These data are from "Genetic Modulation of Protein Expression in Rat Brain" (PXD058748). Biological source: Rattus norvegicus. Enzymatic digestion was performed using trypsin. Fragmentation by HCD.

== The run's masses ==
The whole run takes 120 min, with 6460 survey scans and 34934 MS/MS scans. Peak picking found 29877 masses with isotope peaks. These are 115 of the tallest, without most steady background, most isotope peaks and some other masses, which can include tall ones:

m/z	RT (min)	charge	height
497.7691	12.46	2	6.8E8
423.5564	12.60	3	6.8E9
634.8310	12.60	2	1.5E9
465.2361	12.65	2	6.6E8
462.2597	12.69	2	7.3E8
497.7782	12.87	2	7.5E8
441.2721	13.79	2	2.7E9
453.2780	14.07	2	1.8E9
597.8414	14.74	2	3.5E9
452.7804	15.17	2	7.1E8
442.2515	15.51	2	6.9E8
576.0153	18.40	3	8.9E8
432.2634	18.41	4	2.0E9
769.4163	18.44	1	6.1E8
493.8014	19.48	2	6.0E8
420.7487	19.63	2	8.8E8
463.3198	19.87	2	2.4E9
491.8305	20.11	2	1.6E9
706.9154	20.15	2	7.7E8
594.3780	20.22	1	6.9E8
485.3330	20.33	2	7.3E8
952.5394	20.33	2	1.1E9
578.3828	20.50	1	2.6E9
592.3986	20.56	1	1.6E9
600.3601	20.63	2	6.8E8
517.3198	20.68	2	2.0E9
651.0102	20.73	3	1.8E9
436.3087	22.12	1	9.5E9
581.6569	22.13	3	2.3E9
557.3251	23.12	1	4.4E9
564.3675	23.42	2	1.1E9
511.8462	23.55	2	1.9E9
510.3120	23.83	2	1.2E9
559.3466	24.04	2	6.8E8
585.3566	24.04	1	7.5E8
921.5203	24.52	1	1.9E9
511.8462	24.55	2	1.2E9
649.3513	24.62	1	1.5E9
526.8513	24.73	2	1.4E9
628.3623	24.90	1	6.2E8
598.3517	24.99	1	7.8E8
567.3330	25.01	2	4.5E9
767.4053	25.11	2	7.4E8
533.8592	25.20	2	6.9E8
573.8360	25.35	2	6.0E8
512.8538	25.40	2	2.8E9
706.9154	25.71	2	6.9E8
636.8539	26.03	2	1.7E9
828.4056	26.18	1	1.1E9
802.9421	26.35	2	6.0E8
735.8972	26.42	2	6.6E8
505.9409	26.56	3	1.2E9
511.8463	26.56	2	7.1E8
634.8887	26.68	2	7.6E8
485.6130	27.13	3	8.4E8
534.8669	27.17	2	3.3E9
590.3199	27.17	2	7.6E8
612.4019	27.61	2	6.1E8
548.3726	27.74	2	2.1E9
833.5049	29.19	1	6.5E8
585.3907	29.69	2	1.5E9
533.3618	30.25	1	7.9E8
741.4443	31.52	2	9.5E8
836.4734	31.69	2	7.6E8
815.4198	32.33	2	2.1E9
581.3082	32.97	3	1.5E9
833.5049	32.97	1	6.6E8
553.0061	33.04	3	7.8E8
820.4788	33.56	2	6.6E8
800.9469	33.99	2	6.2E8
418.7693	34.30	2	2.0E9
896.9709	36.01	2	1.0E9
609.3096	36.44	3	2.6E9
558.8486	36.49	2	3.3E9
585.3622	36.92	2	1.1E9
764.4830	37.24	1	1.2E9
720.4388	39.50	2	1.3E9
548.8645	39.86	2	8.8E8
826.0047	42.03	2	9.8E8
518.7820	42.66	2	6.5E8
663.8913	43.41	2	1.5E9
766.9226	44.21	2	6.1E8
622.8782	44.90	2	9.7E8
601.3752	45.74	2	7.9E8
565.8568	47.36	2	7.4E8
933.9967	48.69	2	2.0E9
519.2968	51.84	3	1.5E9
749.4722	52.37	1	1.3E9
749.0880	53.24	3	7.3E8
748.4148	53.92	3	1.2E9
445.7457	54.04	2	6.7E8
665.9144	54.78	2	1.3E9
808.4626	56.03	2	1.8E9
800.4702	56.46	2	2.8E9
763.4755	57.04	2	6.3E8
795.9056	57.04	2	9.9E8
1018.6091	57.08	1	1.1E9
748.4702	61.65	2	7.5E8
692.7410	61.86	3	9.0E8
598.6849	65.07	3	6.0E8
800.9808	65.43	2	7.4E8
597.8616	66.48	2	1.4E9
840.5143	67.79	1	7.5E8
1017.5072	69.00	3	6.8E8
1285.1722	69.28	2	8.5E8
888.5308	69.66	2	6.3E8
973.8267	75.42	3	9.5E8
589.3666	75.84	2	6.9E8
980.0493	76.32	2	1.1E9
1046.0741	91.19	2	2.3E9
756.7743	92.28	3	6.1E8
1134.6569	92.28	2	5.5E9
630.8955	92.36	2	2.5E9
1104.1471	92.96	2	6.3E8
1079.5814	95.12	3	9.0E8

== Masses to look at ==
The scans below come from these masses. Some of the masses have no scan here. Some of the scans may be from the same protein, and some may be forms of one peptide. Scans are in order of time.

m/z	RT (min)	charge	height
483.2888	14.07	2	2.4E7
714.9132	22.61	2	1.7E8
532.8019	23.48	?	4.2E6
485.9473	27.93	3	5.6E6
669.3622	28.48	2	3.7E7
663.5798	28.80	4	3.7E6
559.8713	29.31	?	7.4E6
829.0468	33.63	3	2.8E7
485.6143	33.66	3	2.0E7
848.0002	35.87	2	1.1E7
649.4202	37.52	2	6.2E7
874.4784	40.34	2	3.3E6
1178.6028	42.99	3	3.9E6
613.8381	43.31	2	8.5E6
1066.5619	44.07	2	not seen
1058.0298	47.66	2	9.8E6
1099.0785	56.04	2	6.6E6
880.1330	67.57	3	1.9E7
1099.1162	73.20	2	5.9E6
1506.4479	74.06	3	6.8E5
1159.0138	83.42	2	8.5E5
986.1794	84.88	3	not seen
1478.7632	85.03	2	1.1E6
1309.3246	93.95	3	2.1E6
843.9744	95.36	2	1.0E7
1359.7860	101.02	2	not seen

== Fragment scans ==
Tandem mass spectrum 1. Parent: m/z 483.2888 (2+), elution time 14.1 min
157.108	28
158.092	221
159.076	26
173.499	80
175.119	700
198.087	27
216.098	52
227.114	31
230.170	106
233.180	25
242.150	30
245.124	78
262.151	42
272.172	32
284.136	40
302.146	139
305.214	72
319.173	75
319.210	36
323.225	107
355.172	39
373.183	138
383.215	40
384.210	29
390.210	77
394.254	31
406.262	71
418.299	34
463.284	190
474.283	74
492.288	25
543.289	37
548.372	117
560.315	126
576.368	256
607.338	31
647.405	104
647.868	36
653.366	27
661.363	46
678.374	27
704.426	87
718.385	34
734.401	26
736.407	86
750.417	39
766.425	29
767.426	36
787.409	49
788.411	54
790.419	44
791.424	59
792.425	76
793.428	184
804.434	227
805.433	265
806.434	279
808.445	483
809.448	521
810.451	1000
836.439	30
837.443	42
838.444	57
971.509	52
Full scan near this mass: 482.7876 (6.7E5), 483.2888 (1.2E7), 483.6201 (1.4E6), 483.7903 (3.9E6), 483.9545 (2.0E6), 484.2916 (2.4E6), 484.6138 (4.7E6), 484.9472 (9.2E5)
Assignments:
175.119 → y1 +R
262.151 → y2 +S
319.173 → y3 +G
390.210 → y4 +A
560.315 → y6 +GI
406.262 → b1 +(tmtpro)-T
463.284 → b2 +G
576.368 → b3 +I
647.405 → b4 +A
704.426 → b5 +G
157.108 → y1-H2O
158.092 → y1-NH3
245.124 → y2-NH3
302.146 → y3-NH3
373.183 → y4-NH3
543.289 → y6-NH3
548.372 → a3
474.283 → precursor-H2O^2+
198.087 → int. AGS-H2O
216.098 → int. AGS
242.150 → int. GIA
305.214 → cleaved tag
Rank 1: (tmtpro)-TGIAGSR
Confidence: almost certain, 99%

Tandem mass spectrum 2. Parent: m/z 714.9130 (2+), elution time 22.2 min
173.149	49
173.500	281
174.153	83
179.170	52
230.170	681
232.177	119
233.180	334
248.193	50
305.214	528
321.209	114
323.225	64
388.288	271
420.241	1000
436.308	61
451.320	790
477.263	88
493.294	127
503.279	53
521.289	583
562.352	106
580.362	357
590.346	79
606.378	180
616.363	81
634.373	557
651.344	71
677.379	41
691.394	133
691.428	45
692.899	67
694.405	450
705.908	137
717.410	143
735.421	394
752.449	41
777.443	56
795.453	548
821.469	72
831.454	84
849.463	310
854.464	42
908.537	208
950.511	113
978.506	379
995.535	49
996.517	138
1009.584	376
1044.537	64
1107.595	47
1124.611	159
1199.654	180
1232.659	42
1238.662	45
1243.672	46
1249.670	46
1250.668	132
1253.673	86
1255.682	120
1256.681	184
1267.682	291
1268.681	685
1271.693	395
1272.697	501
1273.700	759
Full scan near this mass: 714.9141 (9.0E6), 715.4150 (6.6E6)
Assignments:
451.320 → y1 +K(tmtpro)
580.362 → y2 +E
694.405 → y3 +N
795.453 → y4 +T
908.537 → y5 +L
1009.584 → y6 +T
420.241 → b1 +(tmtpro)-D
521.289 → b2 +T
634.373 → b3 +L
735.421 → b4 +T
849.463 → b5 +N
978.506 → b6 +E
562.352 → y2-H2O
677.379 → y3-NH3
777.443 → y4-H2O
503.279 → b2-H2O
616.363 → b3-H2O
717.410 → b4-H2O
831.454 → b5-H2O
493.294 → a2
606.378 → a3
821.469 → a5
950.511 → a6
705.908 → precursor-H2O^2+
305.214 → cleaved tag
Rank 1: (tmtpro)-DTLTNEK(tmtpro)
Confidence: almost certain, 99%

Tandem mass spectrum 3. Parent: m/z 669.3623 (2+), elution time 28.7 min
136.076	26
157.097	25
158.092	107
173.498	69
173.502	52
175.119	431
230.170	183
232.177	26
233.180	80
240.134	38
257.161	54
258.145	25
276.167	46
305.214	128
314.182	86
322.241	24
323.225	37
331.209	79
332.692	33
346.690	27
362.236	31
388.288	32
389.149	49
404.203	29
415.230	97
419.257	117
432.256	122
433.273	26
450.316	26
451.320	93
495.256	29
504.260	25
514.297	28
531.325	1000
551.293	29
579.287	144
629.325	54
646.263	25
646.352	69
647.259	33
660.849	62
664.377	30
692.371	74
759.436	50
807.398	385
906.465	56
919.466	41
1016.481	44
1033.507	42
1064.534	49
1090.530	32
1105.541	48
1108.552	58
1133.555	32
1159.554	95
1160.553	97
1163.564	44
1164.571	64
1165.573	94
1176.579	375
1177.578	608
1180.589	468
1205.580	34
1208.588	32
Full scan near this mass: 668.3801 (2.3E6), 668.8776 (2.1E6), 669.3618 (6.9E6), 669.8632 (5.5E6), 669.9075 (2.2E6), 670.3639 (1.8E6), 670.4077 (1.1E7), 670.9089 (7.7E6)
Assignments:
175.119 → y1 +R
331.209 → y3 +GV
432.256 → y4 +T
531.325 → y5 +V
646.352 → y6 +D
759.436 → y7 +I
919.466 → y8 +C(cam)
419.257 → b1 +(tmtpro)-N
579.287 → b2 +C(cam)
692.371 → b3 +I
807.398 → b4 +D
906.465 → b5 +V
1064.534 → b7 +TG
158.092 → y1-NH3
257.161 → y2-NH3
314.182 → y3-NH3
415.230 → y4-NH3
514.297 → y5-NH3
629.325 → y6-NH3
551.293 → a2
664.377 → a3
660.849 → precursor-NH3^2+
157.097 → int. GV
240.134 → int. VTG-H2O
258.145 → int. VTG
389.149 → int. C(cam)ID
305.214 → cleaved tag
Rank 1: (tmtpro)-NC(cam)IDVTGVR
Confidence: almost certain, 99%

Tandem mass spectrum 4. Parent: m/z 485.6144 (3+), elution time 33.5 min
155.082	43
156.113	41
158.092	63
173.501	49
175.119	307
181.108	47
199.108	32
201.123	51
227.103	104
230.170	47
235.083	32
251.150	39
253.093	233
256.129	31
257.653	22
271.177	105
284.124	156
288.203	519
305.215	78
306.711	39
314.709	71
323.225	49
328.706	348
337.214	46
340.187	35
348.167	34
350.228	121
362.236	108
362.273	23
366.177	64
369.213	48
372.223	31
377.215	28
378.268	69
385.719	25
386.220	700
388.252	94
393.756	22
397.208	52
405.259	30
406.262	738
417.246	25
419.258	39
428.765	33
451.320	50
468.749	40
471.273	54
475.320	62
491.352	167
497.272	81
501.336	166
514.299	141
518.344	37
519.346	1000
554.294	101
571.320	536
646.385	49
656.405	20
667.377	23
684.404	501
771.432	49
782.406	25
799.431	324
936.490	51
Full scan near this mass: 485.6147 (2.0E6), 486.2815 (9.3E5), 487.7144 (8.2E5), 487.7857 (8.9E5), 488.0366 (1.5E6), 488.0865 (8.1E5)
Assignments:
175.119 → y1 +R
288.203 → y2 +I
417.246 → y3 +E
514.299 → y4 +P
257.653 → y4^2+
571.320 → y5 +G
684.404 → y6 +I
799.431 → y7 +D
936.490 → y8 +H
468.749 → y8^2+
406.262 → b1 +(tmtpro)-T
519.346 → b2 +L
656.405 → b3 +H
328.706 → b3^2+
771.432 → b4 +D
386.220 → b4^2+
471.273 → b6^2+ +IG
158.092 → y1-NH3
271.177 → y2-NH3
497.272 → y4-NH3
554.294 → y5-NH3
667.377 → y6-NH3
782.406 → y7-NH3
501.336 → b2-H2O
377.215 → b4-H2O^2+
378.268 → a1
491.352 → a2
155.082 → int. GP
199.108 → int. PE-CO
227.103 → int. PE
251.150 → int. LH
253.093 → int. HD
284.124 → int. GPE
340.187 → int. PEI
366.177 → int. LHD
397.208 → int. IGPE
305.215 → cleaved tag
Rank 1: (tmtpro)-TLHDIGPEIR
Confidence: almost certain, 99%

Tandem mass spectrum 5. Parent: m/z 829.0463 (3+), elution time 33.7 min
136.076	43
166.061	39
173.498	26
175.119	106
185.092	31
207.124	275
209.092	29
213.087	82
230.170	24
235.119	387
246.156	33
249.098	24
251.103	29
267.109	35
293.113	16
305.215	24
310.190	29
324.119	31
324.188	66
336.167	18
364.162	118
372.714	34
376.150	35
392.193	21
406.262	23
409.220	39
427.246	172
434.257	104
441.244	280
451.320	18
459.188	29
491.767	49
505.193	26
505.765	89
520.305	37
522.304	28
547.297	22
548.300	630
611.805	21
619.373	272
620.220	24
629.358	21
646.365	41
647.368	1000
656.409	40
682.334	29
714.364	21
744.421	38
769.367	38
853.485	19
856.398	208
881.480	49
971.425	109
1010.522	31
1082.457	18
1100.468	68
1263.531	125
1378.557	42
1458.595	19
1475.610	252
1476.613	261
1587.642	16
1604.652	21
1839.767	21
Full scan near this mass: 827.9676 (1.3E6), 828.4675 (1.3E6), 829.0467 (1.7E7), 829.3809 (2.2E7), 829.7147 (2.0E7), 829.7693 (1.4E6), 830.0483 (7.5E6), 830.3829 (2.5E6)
Assignments:
175.119 → y1 +R
246.156 → y2 +A
409.220 → y3 +Y
522.304 → y4 +L
682.334 → y5 +C(cam)
769.367 → y6 +S
856.398 → y7 +S
971.425 → y8 +D
1100.468 → y9 +E
1263.531 → y10 +Y
1378.557 → y11 +D
1475.610 → y12 +P
1604.652 → y13 +E
434.257 → b1 +(tmtpro)-E
548.300 → b2 +N
647.368 → b3 +V
744.421 → b4 +P
881.480 → b5 +H
441.244 → b5^2+
1010.522 → b6 +E
505.765 → b6^2+
611.805 → b8^2+ +PD
392.193 → y3-NH3
1082.457 → y9-H2O
1458.595 → y12-NH3
629.358 → b3-H2O
406.262 → a1
520.305 → a2
619.373 → a3
853.485 → a5
185.092 → int. PD-CO
207.124 → int. PH-CO
213.087 → int. PD
235.119 → int. PH
249.098 → int. HE-H2O
267.109 → int. HE
293.113 → int. YE
364.162 → int. PHE
376.150 → int. PDY
505.193 → int. EPDY
620.220 → int. PDYED
136.076 → imm Y
305.215 → cleaved tag
1476.613 → y12 13C
Rank 1: (tmtpro)-ENVPHEPDYEDSSC(cam)LYAR
Confidence: almost certain, 99%

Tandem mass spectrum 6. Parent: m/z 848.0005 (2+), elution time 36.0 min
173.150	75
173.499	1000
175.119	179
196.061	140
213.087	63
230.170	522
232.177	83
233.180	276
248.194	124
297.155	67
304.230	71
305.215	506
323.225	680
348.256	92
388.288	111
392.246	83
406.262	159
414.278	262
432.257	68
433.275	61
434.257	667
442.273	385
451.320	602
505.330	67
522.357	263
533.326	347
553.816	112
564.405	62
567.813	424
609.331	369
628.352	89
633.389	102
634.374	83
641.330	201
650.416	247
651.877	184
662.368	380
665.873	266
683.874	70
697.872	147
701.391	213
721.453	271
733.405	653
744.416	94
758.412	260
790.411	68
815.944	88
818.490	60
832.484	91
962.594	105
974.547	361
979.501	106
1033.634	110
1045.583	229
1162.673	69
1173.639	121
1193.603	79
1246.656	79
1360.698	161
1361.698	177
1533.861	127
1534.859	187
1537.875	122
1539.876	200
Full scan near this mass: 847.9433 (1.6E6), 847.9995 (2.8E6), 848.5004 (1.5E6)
Assignments:
451.320 → y1 +K(tmtpro)
522.357 → y2 +A
650.416 → y3 +Q
721.453 → y4 +A
962.594 → y6 +IQ
1033.634 → y7 +A
1162.673 → y8 +E
434.257 → b1 +(tmtpro)-E
533.326 → b2 +V
662.368 → b3 +E
733.405 → b4 +A
974.547 → b6 +IQ
1045.583 → b7 +A
1173.639 → b8 +Q
633.389 → y3-NH3
832.484 → y5-NH3
406.262 → a1
505.330 → a2
634.374 → a3
305.215 → cleaved tag
Rank 1: (tmtpro)-EVEAIQAQAK(tmtpro)
Confidence: almost certain, 99%

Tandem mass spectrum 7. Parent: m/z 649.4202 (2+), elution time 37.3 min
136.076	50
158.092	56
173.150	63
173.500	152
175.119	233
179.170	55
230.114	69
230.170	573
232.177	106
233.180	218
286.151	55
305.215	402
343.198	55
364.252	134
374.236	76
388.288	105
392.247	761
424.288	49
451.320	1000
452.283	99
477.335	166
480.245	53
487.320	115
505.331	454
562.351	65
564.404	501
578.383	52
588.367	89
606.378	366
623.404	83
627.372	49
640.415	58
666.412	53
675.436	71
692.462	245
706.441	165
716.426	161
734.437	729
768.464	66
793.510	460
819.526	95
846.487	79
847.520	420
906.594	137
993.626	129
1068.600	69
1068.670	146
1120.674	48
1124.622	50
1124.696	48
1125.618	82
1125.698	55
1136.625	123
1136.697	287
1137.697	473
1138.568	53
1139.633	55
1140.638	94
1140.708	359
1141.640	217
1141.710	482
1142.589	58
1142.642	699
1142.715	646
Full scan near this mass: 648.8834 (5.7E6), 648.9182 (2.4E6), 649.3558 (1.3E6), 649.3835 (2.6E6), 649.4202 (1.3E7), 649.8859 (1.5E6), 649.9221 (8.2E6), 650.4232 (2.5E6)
Assignments:
451.320 → y1 +K(tmtpro)
564.404 → y2 +L
793.510 → y5 +GAT
906.594 → y6 +L
392.247 → b1 +(tmtpro)-S
505.331 → b2 +L
562.351 → b3 +G
734.437 → b5 +AT
847.520 → b6 +L
487.320 → b2-H2O
716.426 → b5-H2O
364.252 → a1
477.335 → a2
706.441 → a5
819.526 → a6
640.415 → precursor-H2O^2+
230.114 → int. GAT
343.198 → int. LGAT
305.215 → cleaved tag
Rank 1: (tmtpro)-SLGATLK(tmtpro)
Confidence: highly likely, 85%
Could also be: something unlisted, less likely, 15%

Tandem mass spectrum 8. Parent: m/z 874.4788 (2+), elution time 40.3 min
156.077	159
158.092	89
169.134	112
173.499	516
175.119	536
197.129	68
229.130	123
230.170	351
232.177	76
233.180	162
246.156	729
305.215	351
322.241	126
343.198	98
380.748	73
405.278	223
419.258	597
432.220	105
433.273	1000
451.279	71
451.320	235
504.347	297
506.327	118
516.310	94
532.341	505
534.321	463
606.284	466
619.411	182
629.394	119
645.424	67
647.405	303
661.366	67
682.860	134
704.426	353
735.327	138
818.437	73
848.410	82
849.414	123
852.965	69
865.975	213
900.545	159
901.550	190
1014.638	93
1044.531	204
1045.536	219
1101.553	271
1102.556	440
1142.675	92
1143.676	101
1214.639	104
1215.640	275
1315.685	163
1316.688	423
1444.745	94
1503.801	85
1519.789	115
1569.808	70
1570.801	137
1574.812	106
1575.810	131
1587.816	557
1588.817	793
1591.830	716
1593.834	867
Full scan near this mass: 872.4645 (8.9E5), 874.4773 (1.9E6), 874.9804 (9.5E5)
Assignments:
175.119 → y1 +R
246.156 → y2 +A
432.220 → y4 +GE
606.284 → y6 +SS
735.327 → y7 +E
848.410 → y8 +L
1044.531 → y10 +PV
1101.553 → y11 +G
1214.639 → y12 +L
1315.685 → y13 +T
433.273 → b1 +(tmtpro)-Q
534.321 → b2 +T
647.405 → b3 +L
704.426 → b4 +G
900.545 → b6 +PV
1142.675 → b8 +LE
158.092 → y1-NH3
229.130 → y2-NH3
516.310 → b2-H2O
629.394 → b3-H2O
405.278 → a1
506.327 → a2
619.411 → a3
305.215 → cleaved tag
1045.536 → y10 13C
1143.676 → b8 13C
Rank 1: (tmtpro)-QTLGPVLESSGEAR
Confidence: almost certain, 99%

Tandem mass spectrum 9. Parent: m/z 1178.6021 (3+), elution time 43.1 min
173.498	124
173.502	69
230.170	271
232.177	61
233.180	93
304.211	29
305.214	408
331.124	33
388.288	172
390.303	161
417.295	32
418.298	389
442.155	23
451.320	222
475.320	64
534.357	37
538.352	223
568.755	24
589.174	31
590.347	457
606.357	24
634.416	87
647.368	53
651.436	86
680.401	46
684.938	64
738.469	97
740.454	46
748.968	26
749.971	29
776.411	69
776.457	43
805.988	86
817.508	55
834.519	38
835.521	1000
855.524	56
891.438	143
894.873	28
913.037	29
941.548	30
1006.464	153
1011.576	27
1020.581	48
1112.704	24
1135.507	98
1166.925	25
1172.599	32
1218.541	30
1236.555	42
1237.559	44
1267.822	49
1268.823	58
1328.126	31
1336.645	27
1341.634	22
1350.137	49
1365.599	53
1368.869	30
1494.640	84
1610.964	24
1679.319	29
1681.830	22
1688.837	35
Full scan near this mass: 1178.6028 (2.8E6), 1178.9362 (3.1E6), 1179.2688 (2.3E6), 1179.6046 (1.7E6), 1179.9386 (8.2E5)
Assignments:
451.320 → y1 +K(tmtpro)
538.352 → y2 +S
651.436 → y3 +L
738.469 → y4 +S
835.521 → y5 +P
1267.822 → y6 +K(tmtpro)
634.416 → y6^2+
1368.869 → y7 +T
684.938 → y7^2+
748.968 → y8^2+ +Q
1610.964 → y9 +N
805.988 → y9^2+
855.524 → y10^2+ +V
913.037 → y11^2+ +D
941.548 → y12^2+ +G
1020.581 → y14^2+ +GT
418.298 → b1 +(tmtpro)-I
475.320 → b2 +G
590.347 → b3 +D
647.368 → b4 +G
776.411 → b5 +E
891.438 → b6 +D
1006.464 → b7 +D
1135.507 → b8 +E
1236.555 → b9 +T
1365.599 → b10 +E
1494.640 → b11 +E
1350.137 → b20^2+
817.508 → y5-H2O
740.454 → y8-NH3^2+
1011.576 → y14-H2O^2+
1218.541 → b9-H2O
1341.634 → b20-NH3^2+
390.303 → a1
1172.599 → precursor-H2O^3+
331.124 → int. GTGD
534.357 → int. TK(tmtpro)
776.457 → int. NQTK(tmtpro)
305.214 → cleaved tag
1237.559 → b9 13C
1268.823 → y6 13C
Rank 1: (tmtpro)-IGDGEDDETEEGTGDVNQTK(tmtpro)PSLSK(tmtpro)
Confidence: almost certain, 99%

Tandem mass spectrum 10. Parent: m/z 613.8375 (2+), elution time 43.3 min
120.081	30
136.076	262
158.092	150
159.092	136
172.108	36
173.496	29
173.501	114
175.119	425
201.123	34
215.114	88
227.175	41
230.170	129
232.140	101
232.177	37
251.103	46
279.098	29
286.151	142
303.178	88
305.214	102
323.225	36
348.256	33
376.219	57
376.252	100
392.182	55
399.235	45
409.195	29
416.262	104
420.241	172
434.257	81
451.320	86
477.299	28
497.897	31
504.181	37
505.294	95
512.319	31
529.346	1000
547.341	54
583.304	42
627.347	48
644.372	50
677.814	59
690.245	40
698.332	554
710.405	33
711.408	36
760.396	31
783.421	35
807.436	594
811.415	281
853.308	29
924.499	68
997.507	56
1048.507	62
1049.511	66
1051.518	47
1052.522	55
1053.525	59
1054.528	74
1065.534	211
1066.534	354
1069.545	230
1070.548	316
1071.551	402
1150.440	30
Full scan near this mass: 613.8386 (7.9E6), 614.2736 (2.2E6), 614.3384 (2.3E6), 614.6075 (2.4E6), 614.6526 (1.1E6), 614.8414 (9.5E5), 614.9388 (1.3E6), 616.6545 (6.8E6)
Assignments:
175.119 → y1 +R
232.140 → y2 +G
303.178 → y3 +A
416.262 → y4 +L
529.346 → y5 +I
644.372 → y6 +D
807.436 → y7 +Y
420.241 → b1 +(tmtpro)-D
583.304 → b2 +Y
698.332 → b3 +D
811.415 → b4 +I
924.499 → b5 +L
158.092 → y1-NH3
215.114 → y2-NH3
286.151 → y3-NH3
399.235 → y4-NH3
512.319 → y5-NH3
627.347 → y6-NH3
783.421 → a4
227.175 → int. IL
251.103 → int. YD-CO
279.098 → int. YD
392.182 → int. YDI
136.076 → imm Y
305.214 → cleaved tag
Rank 1: (tmtpro)-DYDILAGR
Confidence: almost certain, 99%

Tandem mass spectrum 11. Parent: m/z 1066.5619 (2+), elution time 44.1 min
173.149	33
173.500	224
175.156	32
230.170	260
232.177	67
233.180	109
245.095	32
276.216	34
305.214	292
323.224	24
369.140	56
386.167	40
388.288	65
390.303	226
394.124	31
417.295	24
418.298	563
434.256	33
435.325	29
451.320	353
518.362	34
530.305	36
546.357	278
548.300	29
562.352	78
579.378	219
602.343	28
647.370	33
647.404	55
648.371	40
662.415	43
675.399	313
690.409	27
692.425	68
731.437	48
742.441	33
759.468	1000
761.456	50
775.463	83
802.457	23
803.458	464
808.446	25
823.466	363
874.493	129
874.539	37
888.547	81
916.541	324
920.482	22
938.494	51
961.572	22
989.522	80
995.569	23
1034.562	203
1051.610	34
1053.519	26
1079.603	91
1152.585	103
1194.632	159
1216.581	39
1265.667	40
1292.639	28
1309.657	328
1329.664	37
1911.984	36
Assignments:
451.320 → y1 +K(tmtpro)
579.378 → y2 +Q
823.466 → y4 +PM(ox)
938.494 → y5 +D
1053.519 → y6 +D
1216.581 → y7 +Y
1329.664 → y8 +I
418.298 → b1 +(tmtpro)-L
546.357 → b2 +Q
675.399 → b3 +E
803.458 → b4 +Q
916.541 → b5 +I
1079.603 → b6 +Y
1194.632 → b7 +D
1309.657 → b8 +D
562.352 → y2-NH3
662.415 → y3-CH4SO
759.468 → y4-CH4SO
874.493 → y5-CH4SO
920.482 → y5-H2O
989.522 → y6-CH4SO
1152.585 → y7-CH4SO
1265.667 → y8-CH4SO
1292.639 → b8-NH3
390.303 → a1
518.362 → a2
647.404 → a3
775.463 → a4
888.547 → a5
1051.610 → a6
1034.562 → precursor-CH4SO^2+
245.095 → int. PM(ox)
386.167 → int. QEQ
394.124 → int. YDD
305.214 → cleaved tag
Rank 1: (tmtpro)-LQEQIYDDPM(ox)QK(tmtpro)
Confidence: almost certain, 99%

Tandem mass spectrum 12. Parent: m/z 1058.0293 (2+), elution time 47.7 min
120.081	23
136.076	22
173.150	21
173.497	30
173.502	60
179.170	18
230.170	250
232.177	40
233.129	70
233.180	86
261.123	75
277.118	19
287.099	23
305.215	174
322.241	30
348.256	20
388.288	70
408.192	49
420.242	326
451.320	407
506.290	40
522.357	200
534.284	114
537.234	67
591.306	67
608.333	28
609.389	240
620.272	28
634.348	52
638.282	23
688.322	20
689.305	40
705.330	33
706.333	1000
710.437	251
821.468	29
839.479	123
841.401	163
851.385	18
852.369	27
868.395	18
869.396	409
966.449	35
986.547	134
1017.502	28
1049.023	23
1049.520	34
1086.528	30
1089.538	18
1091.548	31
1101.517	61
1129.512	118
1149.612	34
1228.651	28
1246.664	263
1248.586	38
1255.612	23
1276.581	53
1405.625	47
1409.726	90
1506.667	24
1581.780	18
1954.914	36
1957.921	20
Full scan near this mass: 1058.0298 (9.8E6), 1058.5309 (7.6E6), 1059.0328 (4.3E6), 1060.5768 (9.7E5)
Assignments:
451.320 → y1 +K(tmtpro)
522.357 → y2 +A
609.389 → y3 +S
710.437 → y4 +T
839.479 → y5 +E
986.547 → y6 +F
1149.612 → y7 +Y
1246.664 → y8 +P
1409.726 → y9 +Y
1581.780 → y11 +GD
420.242 → b1 +(tmtpro)-D
534.284 → b2 +N
591.306 → b3 +G
706.333 → b4 +D
869.396 → b5 +Y
966.449 → b6 +P
1129.512 → b7 +Y
1276.581 → b8 +F
1405.625 → b9 +E
1506.667 → b10 +T
821.468 → y5-H2O
1228.651 → y8-H2O
688.322 → b4-H2O
689.305 → b4-NH3
851.385 → b5-H2O
852.369 → b5-NH3
506.290 → a2
841.401 → a5
1101.517 → a7
1248.586 → a8
1049.023 → precursor-H2O^2+
1049.520 → precursor-NH3^2+
233.129 → int. YP-CO
261.123 → int. YP
277.118 → int. FE
287.099 → int. NGD
408.192 → int. PYF
537.234 → int. PYFE
638.282 → int. PYFET
120.081 → imm F
136.076 → imm Y
305.215 → cleaved tag
Rank 1: (tmtpro)-DNGDYPYFETSAK(tmtpro)
Confidence: almost certain, 99%

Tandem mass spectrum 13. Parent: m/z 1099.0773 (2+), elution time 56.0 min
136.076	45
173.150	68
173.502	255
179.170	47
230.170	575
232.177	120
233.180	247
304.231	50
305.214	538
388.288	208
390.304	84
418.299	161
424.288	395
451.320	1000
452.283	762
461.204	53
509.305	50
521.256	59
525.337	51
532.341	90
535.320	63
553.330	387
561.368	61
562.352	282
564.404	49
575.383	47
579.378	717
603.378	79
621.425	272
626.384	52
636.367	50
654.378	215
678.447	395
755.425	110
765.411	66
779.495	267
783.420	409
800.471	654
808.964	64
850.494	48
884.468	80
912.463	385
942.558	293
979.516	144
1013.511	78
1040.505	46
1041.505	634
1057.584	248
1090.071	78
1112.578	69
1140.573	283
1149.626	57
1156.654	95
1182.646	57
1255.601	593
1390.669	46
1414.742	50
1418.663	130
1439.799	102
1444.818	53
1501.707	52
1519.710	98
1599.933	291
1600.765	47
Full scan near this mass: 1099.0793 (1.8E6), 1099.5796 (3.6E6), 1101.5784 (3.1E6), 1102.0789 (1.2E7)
Assignments:
451.320 → y1 +K(tmtpro)
579.378 → y2 +Q
678.447 → y3 +V
779.495 → y4 +T
942.558 → y5 +Y
1057.584 → y6 +D
1156.654 → y7 +V
1414.742 → y9 +EE
452.283 → b1 +(tmtpro)-F
553.330 → b2 +T
654.378 → b3 +T
783.420 → b4 +E
912.463 → b5 +E
1041.505 → b6 +E
1140.573 → b7 +V
1255.601 → b8 +D
1418.663 → b9 +Y
1519.710 → b10 +T
561.368 → y2-H2O
562.352 → y2-NH3
535.320 → b2-H2O
636.367 → b3-H2O
765.411 → b4-H2O
1501.707 → b10-H2O
1600.765 → b11-H2O
424.288 → a1
525.337 → a2
626.384 → a3
755.425 → a4
884.468 → a5
1013.511 → a6
1112.578 → a7
1390.669 → a9
1090.071 → precursor-H2O^2+
136.076 → imm Y
305.214 → cleaved tag
Rank 1: (tmtpro)-FTTEEEVDYTVQK(tmtpro)
Confidence: almost certain, 99%

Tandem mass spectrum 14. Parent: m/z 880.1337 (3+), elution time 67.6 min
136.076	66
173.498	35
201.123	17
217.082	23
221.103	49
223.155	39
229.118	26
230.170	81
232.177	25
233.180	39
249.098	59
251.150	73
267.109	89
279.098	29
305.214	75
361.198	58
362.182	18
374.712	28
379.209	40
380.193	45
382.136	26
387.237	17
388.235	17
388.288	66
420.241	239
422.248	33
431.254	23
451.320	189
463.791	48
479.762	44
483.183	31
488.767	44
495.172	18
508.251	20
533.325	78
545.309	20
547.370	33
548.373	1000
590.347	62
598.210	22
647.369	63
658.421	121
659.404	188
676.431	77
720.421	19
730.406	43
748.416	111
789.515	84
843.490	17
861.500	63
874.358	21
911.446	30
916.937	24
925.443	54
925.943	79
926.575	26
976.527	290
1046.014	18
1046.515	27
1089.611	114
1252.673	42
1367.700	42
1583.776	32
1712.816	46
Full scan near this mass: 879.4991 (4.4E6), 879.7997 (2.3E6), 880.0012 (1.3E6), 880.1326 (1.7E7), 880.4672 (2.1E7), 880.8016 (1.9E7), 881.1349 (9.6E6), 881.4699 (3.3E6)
Assignments:
451.320 → y1 +K(tmtpro)
548.373 → y2 +P
676.431 → y3 +Q
789.515 → y4 +L
926.575 → y5 +H
463.791 → y5^2+
420.241 → b1 +(tmtpro)-D
533.325 → b2 +L
590.347 → b3 +G
647.369 → b4 +G
748.416 → b5 +T
861.500 → b6 +L
976.527 → b7 +D
1089.611 → b8 +L
1252.673 → b9 +Y
1367.700 → b10 +D
1583.776 → b12 +TD
1712.816 → b13 +E
925.443 → b14^2+ +H
1046.014 → b16^2+ +LQ
658.421 → y3-H2O
659.404 → y3-NH3
730.406 → b5-H2O
843.490 → b6-H2O
720.421 → a5
201.123 → int. LD-CO
217.082 → int. DT
223.155 → int. HL-CO
229.118 → int. LD
249.098 → int. EH-H2O
251.150 → int. HL
267.109 → int. EH
279.098 → int. YD
362.182 → int. EHL-H2O
379.209 → int. HLQ
380.193 → int. EHL
382.136 → int. DEH
483.183 → int. TDEH
495.172 → int. YDTD
508.251 → int. EHLQ
136.076 → imm Y
305.214 → cleaved tag
925.943 → b14^2+ 13C
1046.515 → b16^2+ 13C
Rank 1: (tmtpro)-DLGGTLDLYDTDEHLQPK(tmtpro)
Confidence: almost certain, 99%

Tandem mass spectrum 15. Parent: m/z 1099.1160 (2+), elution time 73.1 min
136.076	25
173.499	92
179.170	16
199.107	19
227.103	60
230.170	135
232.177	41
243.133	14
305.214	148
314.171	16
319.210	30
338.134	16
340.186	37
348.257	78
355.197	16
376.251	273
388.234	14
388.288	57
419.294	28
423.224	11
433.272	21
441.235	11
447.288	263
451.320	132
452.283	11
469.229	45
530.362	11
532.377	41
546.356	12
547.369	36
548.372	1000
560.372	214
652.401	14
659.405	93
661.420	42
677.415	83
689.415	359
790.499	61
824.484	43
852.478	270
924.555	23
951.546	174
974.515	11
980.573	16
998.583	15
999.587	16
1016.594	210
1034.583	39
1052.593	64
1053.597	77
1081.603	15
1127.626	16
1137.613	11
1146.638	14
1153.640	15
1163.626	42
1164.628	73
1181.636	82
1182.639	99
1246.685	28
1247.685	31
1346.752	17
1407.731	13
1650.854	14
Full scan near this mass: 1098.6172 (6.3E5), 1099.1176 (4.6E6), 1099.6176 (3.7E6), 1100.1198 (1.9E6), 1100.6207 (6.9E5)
Assignments:
451.320 → y1 +K(tmtpro)
548.372 → y2 +P
677.415 → y3 +E
790.499 → y4 +L
1016.594 → y6 +PE
1246.685 → y8 +TE
376.251 → b1 +(tmtpro)-A
447.288 → b2 +A
560.372 → b3 +L
689.415 → b4 +E
852.478 → b5 +Y
951.546 → b6 +V
1052.593 → b7 +T
1181.636 → b8 +E
1407.731 → b10 +PE
530.362 → y2-H2O
659.405 → y3-H2O
998.583 → y6-H2O
1127.626 → y7-H2O
1034.583 → b7-H2O
1163.626 → b8-H2O
348.257 → a1
419.294 → a2
532.377 → a3
661.420 → a4
824.484 → a5
1153.640 → a8
199.107 → int. EP-CO
227.103 → int. EP
243.133 → int. LE
314.171 → int. ALE
340.186 → int. PEL
469.229 → int. EPEL
136.076 → imm Y
305.214 → cleaved tag
999.587 → y6-H2O 13C
1053.597 → b7 13C
1182.639 → b8 13C
1247.685 → y8 13C
Rank 1: (tmtpro)-AALEYVTEPELEPK(tmtpro)
Confidence: almost certain, 99%

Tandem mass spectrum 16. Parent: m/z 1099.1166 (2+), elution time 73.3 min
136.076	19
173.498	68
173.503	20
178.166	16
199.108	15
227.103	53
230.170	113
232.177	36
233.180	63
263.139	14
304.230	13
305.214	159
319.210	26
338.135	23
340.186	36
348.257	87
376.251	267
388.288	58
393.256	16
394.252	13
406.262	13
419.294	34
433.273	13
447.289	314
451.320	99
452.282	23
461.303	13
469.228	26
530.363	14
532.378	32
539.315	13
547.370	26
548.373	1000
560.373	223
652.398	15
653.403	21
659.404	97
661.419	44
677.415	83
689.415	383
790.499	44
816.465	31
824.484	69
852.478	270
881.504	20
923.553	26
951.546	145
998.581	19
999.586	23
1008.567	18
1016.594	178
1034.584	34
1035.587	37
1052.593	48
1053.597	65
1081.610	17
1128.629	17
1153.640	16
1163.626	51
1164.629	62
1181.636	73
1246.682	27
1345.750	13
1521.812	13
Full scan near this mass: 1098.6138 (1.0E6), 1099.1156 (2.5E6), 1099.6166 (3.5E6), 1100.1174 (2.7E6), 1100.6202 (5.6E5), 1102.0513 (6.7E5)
Same precursor as scan 15 and at about the same time. Shared peaks include scan 15's b7, b8, y1, y2, y3, y4, y6 and y8.
Assignments:
451.320 → y1 +K(tmtpro)
548.373 → y2 +P
677.415 → y3 +E
790.499 → y4 +L
1016.594 → y6 +PE
1246.682 → y8 +TE
1345.750 → y9 +V
376.251 → b1 +(tmtpro)-A
447.289 → b2 +A
560.373 → b3 +L
689.415 → b4 +E
852.478 → b5 +Y
951.546 → b6 +V
1052.593 → b7 +T
1181.636 → b8 +E
530.363 → y2-H2O
659.404 → y3-H2O
998.581 → y6-H2O
1034.584 → b7-H2O
1163.626 → b8-H2O
348.257 → a1
419.294 → a2
532.378 → a3
661.419 → a4
824.484 → a5
923.553 → a6
1153.640 → a8
199.108 → int. EP-CO
227.103 → int. EP
263.139 → int. YV
340.186 → int. PEL
469.228 → int. EPEL
136.076 → imm Y
305.214 → cleaved tag
999.586 → y6-H2O 13C
1035.587 → b7-H2O 13C
1164.629 → b8-H2O 13C
Rank 1: (tmtpro)-AALEYVTEPELEPK(tmtpro)
Confidence: almost certain, 99%

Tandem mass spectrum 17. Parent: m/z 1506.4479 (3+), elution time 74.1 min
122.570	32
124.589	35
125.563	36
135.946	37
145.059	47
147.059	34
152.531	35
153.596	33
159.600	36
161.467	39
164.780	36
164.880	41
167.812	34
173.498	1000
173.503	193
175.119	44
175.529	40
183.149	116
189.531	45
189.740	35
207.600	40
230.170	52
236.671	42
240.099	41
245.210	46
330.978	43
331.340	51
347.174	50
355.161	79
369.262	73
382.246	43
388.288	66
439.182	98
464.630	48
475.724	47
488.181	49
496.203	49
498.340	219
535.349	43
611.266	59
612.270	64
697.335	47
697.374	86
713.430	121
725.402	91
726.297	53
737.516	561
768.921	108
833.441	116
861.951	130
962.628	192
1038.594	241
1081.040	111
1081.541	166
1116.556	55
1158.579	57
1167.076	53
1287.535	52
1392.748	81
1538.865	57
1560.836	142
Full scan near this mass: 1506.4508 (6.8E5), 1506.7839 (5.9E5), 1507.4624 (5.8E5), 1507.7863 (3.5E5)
Assignments:
175.119 → y1 +R
498.340 → y4 +PLL
713.430 → y6 +SQ
1038.594 → y9 +PVE
1392.748 → y12 +PEQ
1560.836 → y14 +PA
737.516 → b1 +(tmtpro)-K(tmtpro)
369.262 → b1^2+
962.628 → b3 +PQ
725.402 → b7^2+
768.921 → b8^2+ +S
833.441 → b9^2+ +E
861.951 → b10^2+ +G
1081.040 → b14^2+
1116.556 → b15^2+ +A
1167.076 → b16^2+ +T
1158.579 → b16-NH3^2+
355.161 → int. PEQ
439.182 → int. PPED
488.181 → int. PC(cam)TE
611.266 → int. PPEDAT
1081.541 → b14^2+ 13C
Rank 1: (tmtpro)-K(tmtpro)PQPC(cam)TESEGPPEDATPLLAETPAPEQPVESQPLLR
Confidence: highly likely, 90%

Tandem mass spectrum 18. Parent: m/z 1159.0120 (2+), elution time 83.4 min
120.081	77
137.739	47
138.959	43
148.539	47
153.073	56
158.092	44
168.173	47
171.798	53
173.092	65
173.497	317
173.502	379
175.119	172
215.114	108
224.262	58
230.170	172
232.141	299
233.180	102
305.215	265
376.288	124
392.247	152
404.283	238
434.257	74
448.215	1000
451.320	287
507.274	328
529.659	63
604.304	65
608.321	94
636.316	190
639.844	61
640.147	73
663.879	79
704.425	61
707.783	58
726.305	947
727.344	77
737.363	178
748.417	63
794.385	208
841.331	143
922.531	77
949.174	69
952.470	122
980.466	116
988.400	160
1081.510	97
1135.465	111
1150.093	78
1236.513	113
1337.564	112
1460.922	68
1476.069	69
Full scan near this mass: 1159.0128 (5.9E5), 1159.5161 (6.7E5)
Assignments:
175.119 → y1 +R
232.141 → y2 +G
448.215 → y4 +SE
726.305 → y6 +YD
841.331 → y7 +D
988.400 → y8 +F
1135.465 → y9 +F
1236.513 → y10 +T
1337.564 → y11 +T
392.247 → b1 +(tmtpro)-S
507.274 → b2 +D
636.316 → b3 +E
737.363 → b4 +T
794.385 → b5 +G
980.466 → b6 +W
1081.510 → b7 +T
158.092 → y1-NH3
215.114 → y2-NH3
608.321 → a3
952.470 → a6
120.081 → imm F
305.215 → cleaved tag
Rank 1: (tmtpro)-SDETGWTTFFDYDSEGR
Confidence: almost certain, 99%

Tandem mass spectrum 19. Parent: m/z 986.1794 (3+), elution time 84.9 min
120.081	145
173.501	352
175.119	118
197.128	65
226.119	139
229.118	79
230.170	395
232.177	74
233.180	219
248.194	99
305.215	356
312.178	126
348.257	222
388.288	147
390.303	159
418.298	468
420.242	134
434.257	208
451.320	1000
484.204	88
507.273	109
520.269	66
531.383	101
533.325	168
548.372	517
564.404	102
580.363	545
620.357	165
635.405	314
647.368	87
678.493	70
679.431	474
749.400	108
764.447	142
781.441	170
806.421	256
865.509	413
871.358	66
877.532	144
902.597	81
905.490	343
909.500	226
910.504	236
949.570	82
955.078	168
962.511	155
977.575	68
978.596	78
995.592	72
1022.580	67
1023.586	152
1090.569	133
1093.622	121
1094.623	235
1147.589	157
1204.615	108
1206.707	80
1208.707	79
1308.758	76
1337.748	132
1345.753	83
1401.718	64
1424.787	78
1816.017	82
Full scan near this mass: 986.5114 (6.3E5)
Assignments:
451.320 → y1 +K(tmtpro)
580.363 → y2 +E
679.431 → y3 +V
865.509 → y4 +W
978.596 → y5 +I
420.242 → b1 +(tmtpro)-D
507.273 → b2 +S
620.357 → b3 +L
749.400 → b4 +E
806.421 → b5 +G
905.490 → b6 +V
962.511 → b7 +G
1090.569 → b8 +Q
1147.589 → b9 +G
1204.615 → b10 +G
226.119 → int. PGA
484.204 → int. PGAEE
120.081 → imm F
305.215 → cleaved tag
Rank 1: (tmtpro)-DSLEGVGQGGPGAEEGSFIWVEK(tmtpro)
Confidence: almost certain, 99%

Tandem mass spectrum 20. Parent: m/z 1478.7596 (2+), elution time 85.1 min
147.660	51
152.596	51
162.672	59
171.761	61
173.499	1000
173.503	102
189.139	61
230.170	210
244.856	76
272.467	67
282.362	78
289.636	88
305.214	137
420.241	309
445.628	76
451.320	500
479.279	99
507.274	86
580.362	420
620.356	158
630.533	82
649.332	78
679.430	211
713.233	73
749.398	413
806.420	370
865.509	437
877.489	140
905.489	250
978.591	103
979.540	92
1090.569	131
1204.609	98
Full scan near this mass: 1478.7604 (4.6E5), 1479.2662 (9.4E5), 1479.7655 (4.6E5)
Same neutral mass as scan 19, at another charge and at about the same time. The peaks in common include scan 19's b6, b8, b10, y1, y2, y3, y4 and y5.
Assignments:
451.320 → y1 +K(tmtpro)
580.362 → y2 +E
679.430 → y3 +V
865.509 → y4 +W
978.591 → y5 +I
420.241 → b1 +(tmtpro)-D
507.274 → b2 +S
620.356 → b3 +L
749.398 → b4 +E
806.420 → b5 +G
905.489 → b6 +V
1090.569 → b8 +GQ
1204.609 → b10 +GG
479.279 → a2
877.489 → a6
305.214 → cleaved tag
Rank 1: (tmtpro)-DSLEGVGQGGPGAEEGSFIWVEK(tmtpro)
Confidence: almost certain, 99%

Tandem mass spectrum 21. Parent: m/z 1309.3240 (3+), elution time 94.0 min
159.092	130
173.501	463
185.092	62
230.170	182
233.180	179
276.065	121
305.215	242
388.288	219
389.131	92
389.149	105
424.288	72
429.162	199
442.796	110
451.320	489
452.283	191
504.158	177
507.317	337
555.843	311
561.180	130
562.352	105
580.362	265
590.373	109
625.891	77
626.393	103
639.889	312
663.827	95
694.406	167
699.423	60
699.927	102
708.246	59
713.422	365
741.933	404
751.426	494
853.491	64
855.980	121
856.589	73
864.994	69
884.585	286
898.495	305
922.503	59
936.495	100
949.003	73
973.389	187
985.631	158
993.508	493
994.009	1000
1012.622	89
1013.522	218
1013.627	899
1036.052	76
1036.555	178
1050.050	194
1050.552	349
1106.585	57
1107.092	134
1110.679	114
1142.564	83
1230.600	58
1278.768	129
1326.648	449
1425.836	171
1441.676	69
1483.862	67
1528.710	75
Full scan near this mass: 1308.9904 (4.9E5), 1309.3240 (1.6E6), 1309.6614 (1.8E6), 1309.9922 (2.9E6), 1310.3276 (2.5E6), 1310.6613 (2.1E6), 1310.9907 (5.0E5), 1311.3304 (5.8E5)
Assignments:
451.320 → y1 +K(tmtpro)
580.362 → y2 +E
694.406 → y3 +N
751.426 → y4 +G
898.495 → y5 +F
1013.522 → y6 +D
1142.564 → y7 +E
1326.648 → y9 +PS
663.827 → y9^2+
1441.676 → y10 +D
1528.710 → y11 +S
452.283 → b1 +(tmtpro)-F
884.585 → b2 +K(tmtpro)
442.796 → b2^2+
1013.627 → b3 +E
507.317 → b3^2+
1110.679 → b4 +P
555.843 → b4^2+
1278.768 → b6 +PA
639.889 → b6^2+
1425.836 → b7 +F
713.422 → b7^2+
741.933 → b8^2+ +G
855.980 → b10^2+ +PM
993.508 → b12^2+ +C(cam)D
1050.050 → b13^2+ +L
1106.585 → b14^2+ +L
562.352 → y2-H2O
424.288 → a1
856.589 → a2
985.631 → a3
185.092 → int. PS
276.065 → int. C(cam)D
389.131 → int. PMC(cam)
389.149 → int. C(cam)DL
429.162 → int. DPSE
504.158 → int. PMC(cam)D
159.092 → imm W
305.215 → cleaved tag
994.009 → b12^2+ 13C
1050.552 → b13^2+ 13C
1107.092 → b14^2+ 13C
Rank 1: (tmtpro)-FK(tmtpro)EPPAFGPMC(cam)DLLWSDPSEDFGNEK(tmtpro)
Confidence: almost certain, 99%

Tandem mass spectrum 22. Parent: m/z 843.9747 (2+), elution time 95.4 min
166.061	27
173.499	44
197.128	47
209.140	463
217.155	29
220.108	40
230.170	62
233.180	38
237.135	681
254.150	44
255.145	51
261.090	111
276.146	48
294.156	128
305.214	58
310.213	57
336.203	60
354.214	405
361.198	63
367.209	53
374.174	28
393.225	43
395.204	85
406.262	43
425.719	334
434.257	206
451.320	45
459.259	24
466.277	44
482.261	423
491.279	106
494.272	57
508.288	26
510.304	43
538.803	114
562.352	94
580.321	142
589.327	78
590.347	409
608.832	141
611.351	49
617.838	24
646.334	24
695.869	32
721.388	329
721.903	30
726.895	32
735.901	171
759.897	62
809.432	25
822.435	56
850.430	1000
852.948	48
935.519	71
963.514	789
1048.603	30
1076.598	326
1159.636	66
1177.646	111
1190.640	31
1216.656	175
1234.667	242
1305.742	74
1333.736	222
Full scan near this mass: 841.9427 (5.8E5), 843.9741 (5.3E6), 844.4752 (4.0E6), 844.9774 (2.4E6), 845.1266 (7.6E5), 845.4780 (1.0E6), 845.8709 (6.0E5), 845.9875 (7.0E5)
Assignments:
217.155 → y2 +VV
354.214 → y3 +H
510.304 → y5 +GV
611.351 → y6 +T
434.257 → b1 +(tmtpro)-E
491.279 → b2 +G
590.347 → b3 +V
721.388 → b4 +M
850.430 → b5 +E
963.514 → b6 +L
1076.598 → b7 +L
1177.646 → b8 +T
1234.667 → b9 +G
1333.736 → b10 +V
735.901 → b11^2+ +H
336.203 → y3-H2O
1159.636 → b8-H2O
1216.656 → b9-H2O
726.895 → b11-H2O^2+
406.262 → a1
562.352 → a3
822.435 → a5
935.519 → a6
1048.603 → a7
1305.742 → a10
209.140 → int. VH-CO
237.135 → int. VH
261.090 → int. ME
294.156 → int. GVH
374.174 → int. MEL
393.225 → int. GVHV
395.204 → int. TGVH
305.214 → cleaved tag
Rank 1: (tmtpro)-EGVMELLTGVHVV
Confidence: almost certain, 99%

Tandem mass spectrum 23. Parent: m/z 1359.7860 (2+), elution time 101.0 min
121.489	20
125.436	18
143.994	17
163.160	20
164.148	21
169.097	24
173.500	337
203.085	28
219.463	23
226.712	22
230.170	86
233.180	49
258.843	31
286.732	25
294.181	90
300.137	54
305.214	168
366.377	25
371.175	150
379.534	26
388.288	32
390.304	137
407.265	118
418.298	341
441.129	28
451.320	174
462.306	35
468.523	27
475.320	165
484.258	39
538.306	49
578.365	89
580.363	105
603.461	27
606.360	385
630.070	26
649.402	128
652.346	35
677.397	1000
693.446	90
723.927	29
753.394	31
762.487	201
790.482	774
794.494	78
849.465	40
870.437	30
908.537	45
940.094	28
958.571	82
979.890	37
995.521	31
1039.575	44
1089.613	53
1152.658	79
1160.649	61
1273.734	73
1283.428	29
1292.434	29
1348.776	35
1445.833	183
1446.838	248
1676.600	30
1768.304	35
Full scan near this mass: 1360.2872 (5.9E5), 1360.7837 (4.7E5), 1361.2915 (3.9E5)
Assignments:
451.320 → y1 +K(tmtpro)
580.363 → y2 +E
693.446 → y3 +L
794.494 → y4 +T
908.537 → y5 +N
1039.575 → y6 +M
1152.658 → y7 +I
1348.776 → y9 +PV
1445.833 → y10 +P
418.298 → b1 +(tmtpro)-I
475.320 → b2 +G
606.360 → b3 +M
677.397 → b4 +A
790.482 → b5 +I
958.571 → b7 +PA
1089.613 → b8 +M
1160.649 → b9 +A
1273.734 → b10 +I
390.304 → a1
578.365 → a3
649.402 → a4
762.487 → a5
169.097 → int. PA
203.085 → int. MA
294.181 → int. PPV
300.137 → int. PAM
371.175 → int. PAMA
407.265 → int. IPPV
484.258 → int. PAMAI
538.306 → int. PPVIM
652.346 → int. PPVIMN
305.214 → cleaved tag
1446.838 → y10 13C
Rank 1: (tmtpro)-IGMAIPAMAIPPVIMNTLEK(tmtpro)
Confidence: almost certain, 99%

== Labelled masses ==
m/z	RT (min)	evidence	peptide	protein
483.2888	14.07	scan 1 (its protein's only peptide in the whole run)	(tmtpro)-TGIAGSR	Sntb1 (rests on one peptide)
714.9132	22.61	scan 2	(tmtpro)-DTLTNEK(tmtpro)	Cacybp
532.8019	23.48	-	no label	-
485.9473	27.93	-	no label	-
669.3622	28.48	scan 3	(tmtpro)-NC(cam)IDVTGVR	Lman2
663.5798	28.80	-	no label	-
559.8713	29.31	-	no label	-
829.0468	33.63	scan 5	(tmtpro)-ENVPHEPDYEDSSC(cam)LYAR	Phactr1
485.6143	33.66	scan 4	(tmtpro)-TLHDIGPEIR	Cacna1c (or a close relative)
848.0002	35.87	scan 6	(tmtpro)-EVEAIQAQAK(tmtpro)	Sptbn2
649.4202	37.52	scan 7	(tmtpro)-SLGATLK(tmtpro)	Kndc1 (or a close relative)
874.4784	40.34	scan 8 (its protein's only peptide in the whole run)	(tmtpro)-QTLGPVLESSGEAR	Osbpl3 (rests on one peptide)
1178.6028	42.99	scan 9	(tmtpro)-IGDGEDDETEEGTGDVNQTK(tmtpro)PSLSK(tmtpro)	Mapk8ip3
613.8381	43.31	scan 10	(tmtpro)-DYDILAGR	Tenm3
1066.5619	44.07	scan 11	(tmtpro)-LQEQIYDDPM(ox)QK(tmtpro)	Pclo
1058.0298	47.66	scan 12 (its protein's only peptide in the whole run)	(tmtpro)-DNGDYPYFETSAK(tmtpro)	Rab9a (rests on one peptide)
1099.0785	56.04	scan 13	(tmtpro)-FTTEEEVDYTVQK(tmtpro)	Nfs1
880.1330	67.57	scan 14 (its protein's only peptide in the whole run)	(tmtpro)-DLGGTLDLYDTDEHLQPK(tmtpro)	Ogfod1 (rests on one peptide)
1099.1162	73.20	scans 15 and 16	(tmtpro)-AALEYVTEPELEPK(tmtpro)	Kndc1
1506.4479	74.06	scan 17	(tmtpro)-K(tmtpro)PQPC(cam)TESEGPPEDATPLLAETPAPEQPVESQPLLR	Palm3
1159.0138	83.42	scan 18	(tmtpro)-SDETGWTTFFDYDSEGR	Tenm3
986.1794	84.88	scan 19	(tmtpro)-DSLEGVGQGGPGAEEGSFIWVEK(tmtpro)	Palm3
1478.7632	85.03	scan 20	(tmtpro)-DSLEGVGQGGPGAEEGSFIWVEK(tmtpro)	Palm3
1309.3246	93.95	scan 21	(tmtpro)-FK(tmtpro)EPPAFGPMC(cam)DLLWSDPSEDFGNEK(tmtpro)	Ppp3cb
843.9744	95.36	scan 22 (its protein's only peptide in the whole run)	(tmtpro)-EGVMELLTGVHVV	Pars2 (rests on one peptide)
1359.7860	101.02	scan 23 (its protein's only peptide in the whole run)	(tmtpro)-IGMAIPAMAIPPVIMNTLEK(tmtpro)	Sfxn3 (rests on one peptide)

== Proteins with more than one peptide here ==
- Scans 7, 15 and 16: 2 peptides of Kinase non-catalytic C-lobe domain-containing protein 1 (Kndc1, D4A8Q2). These scans cover residues 125-145 of its 1742 residues. 1 of the peptides could also come from a close relative.
- Scans 10 and 18: 2 peptides of Teneurin transmembrane protein 3 (Tenm3, A0ABK0M886). These scans cover residues 1642-1658 and 2377-2384 of its 2720 residues.
- Scans 17, 19 and 20: 2 peptides of RCG51505, isoform CRA_a (Palm3, A6IYB5). These scans cover residues 334-356 and 654-689 of its 733 residues.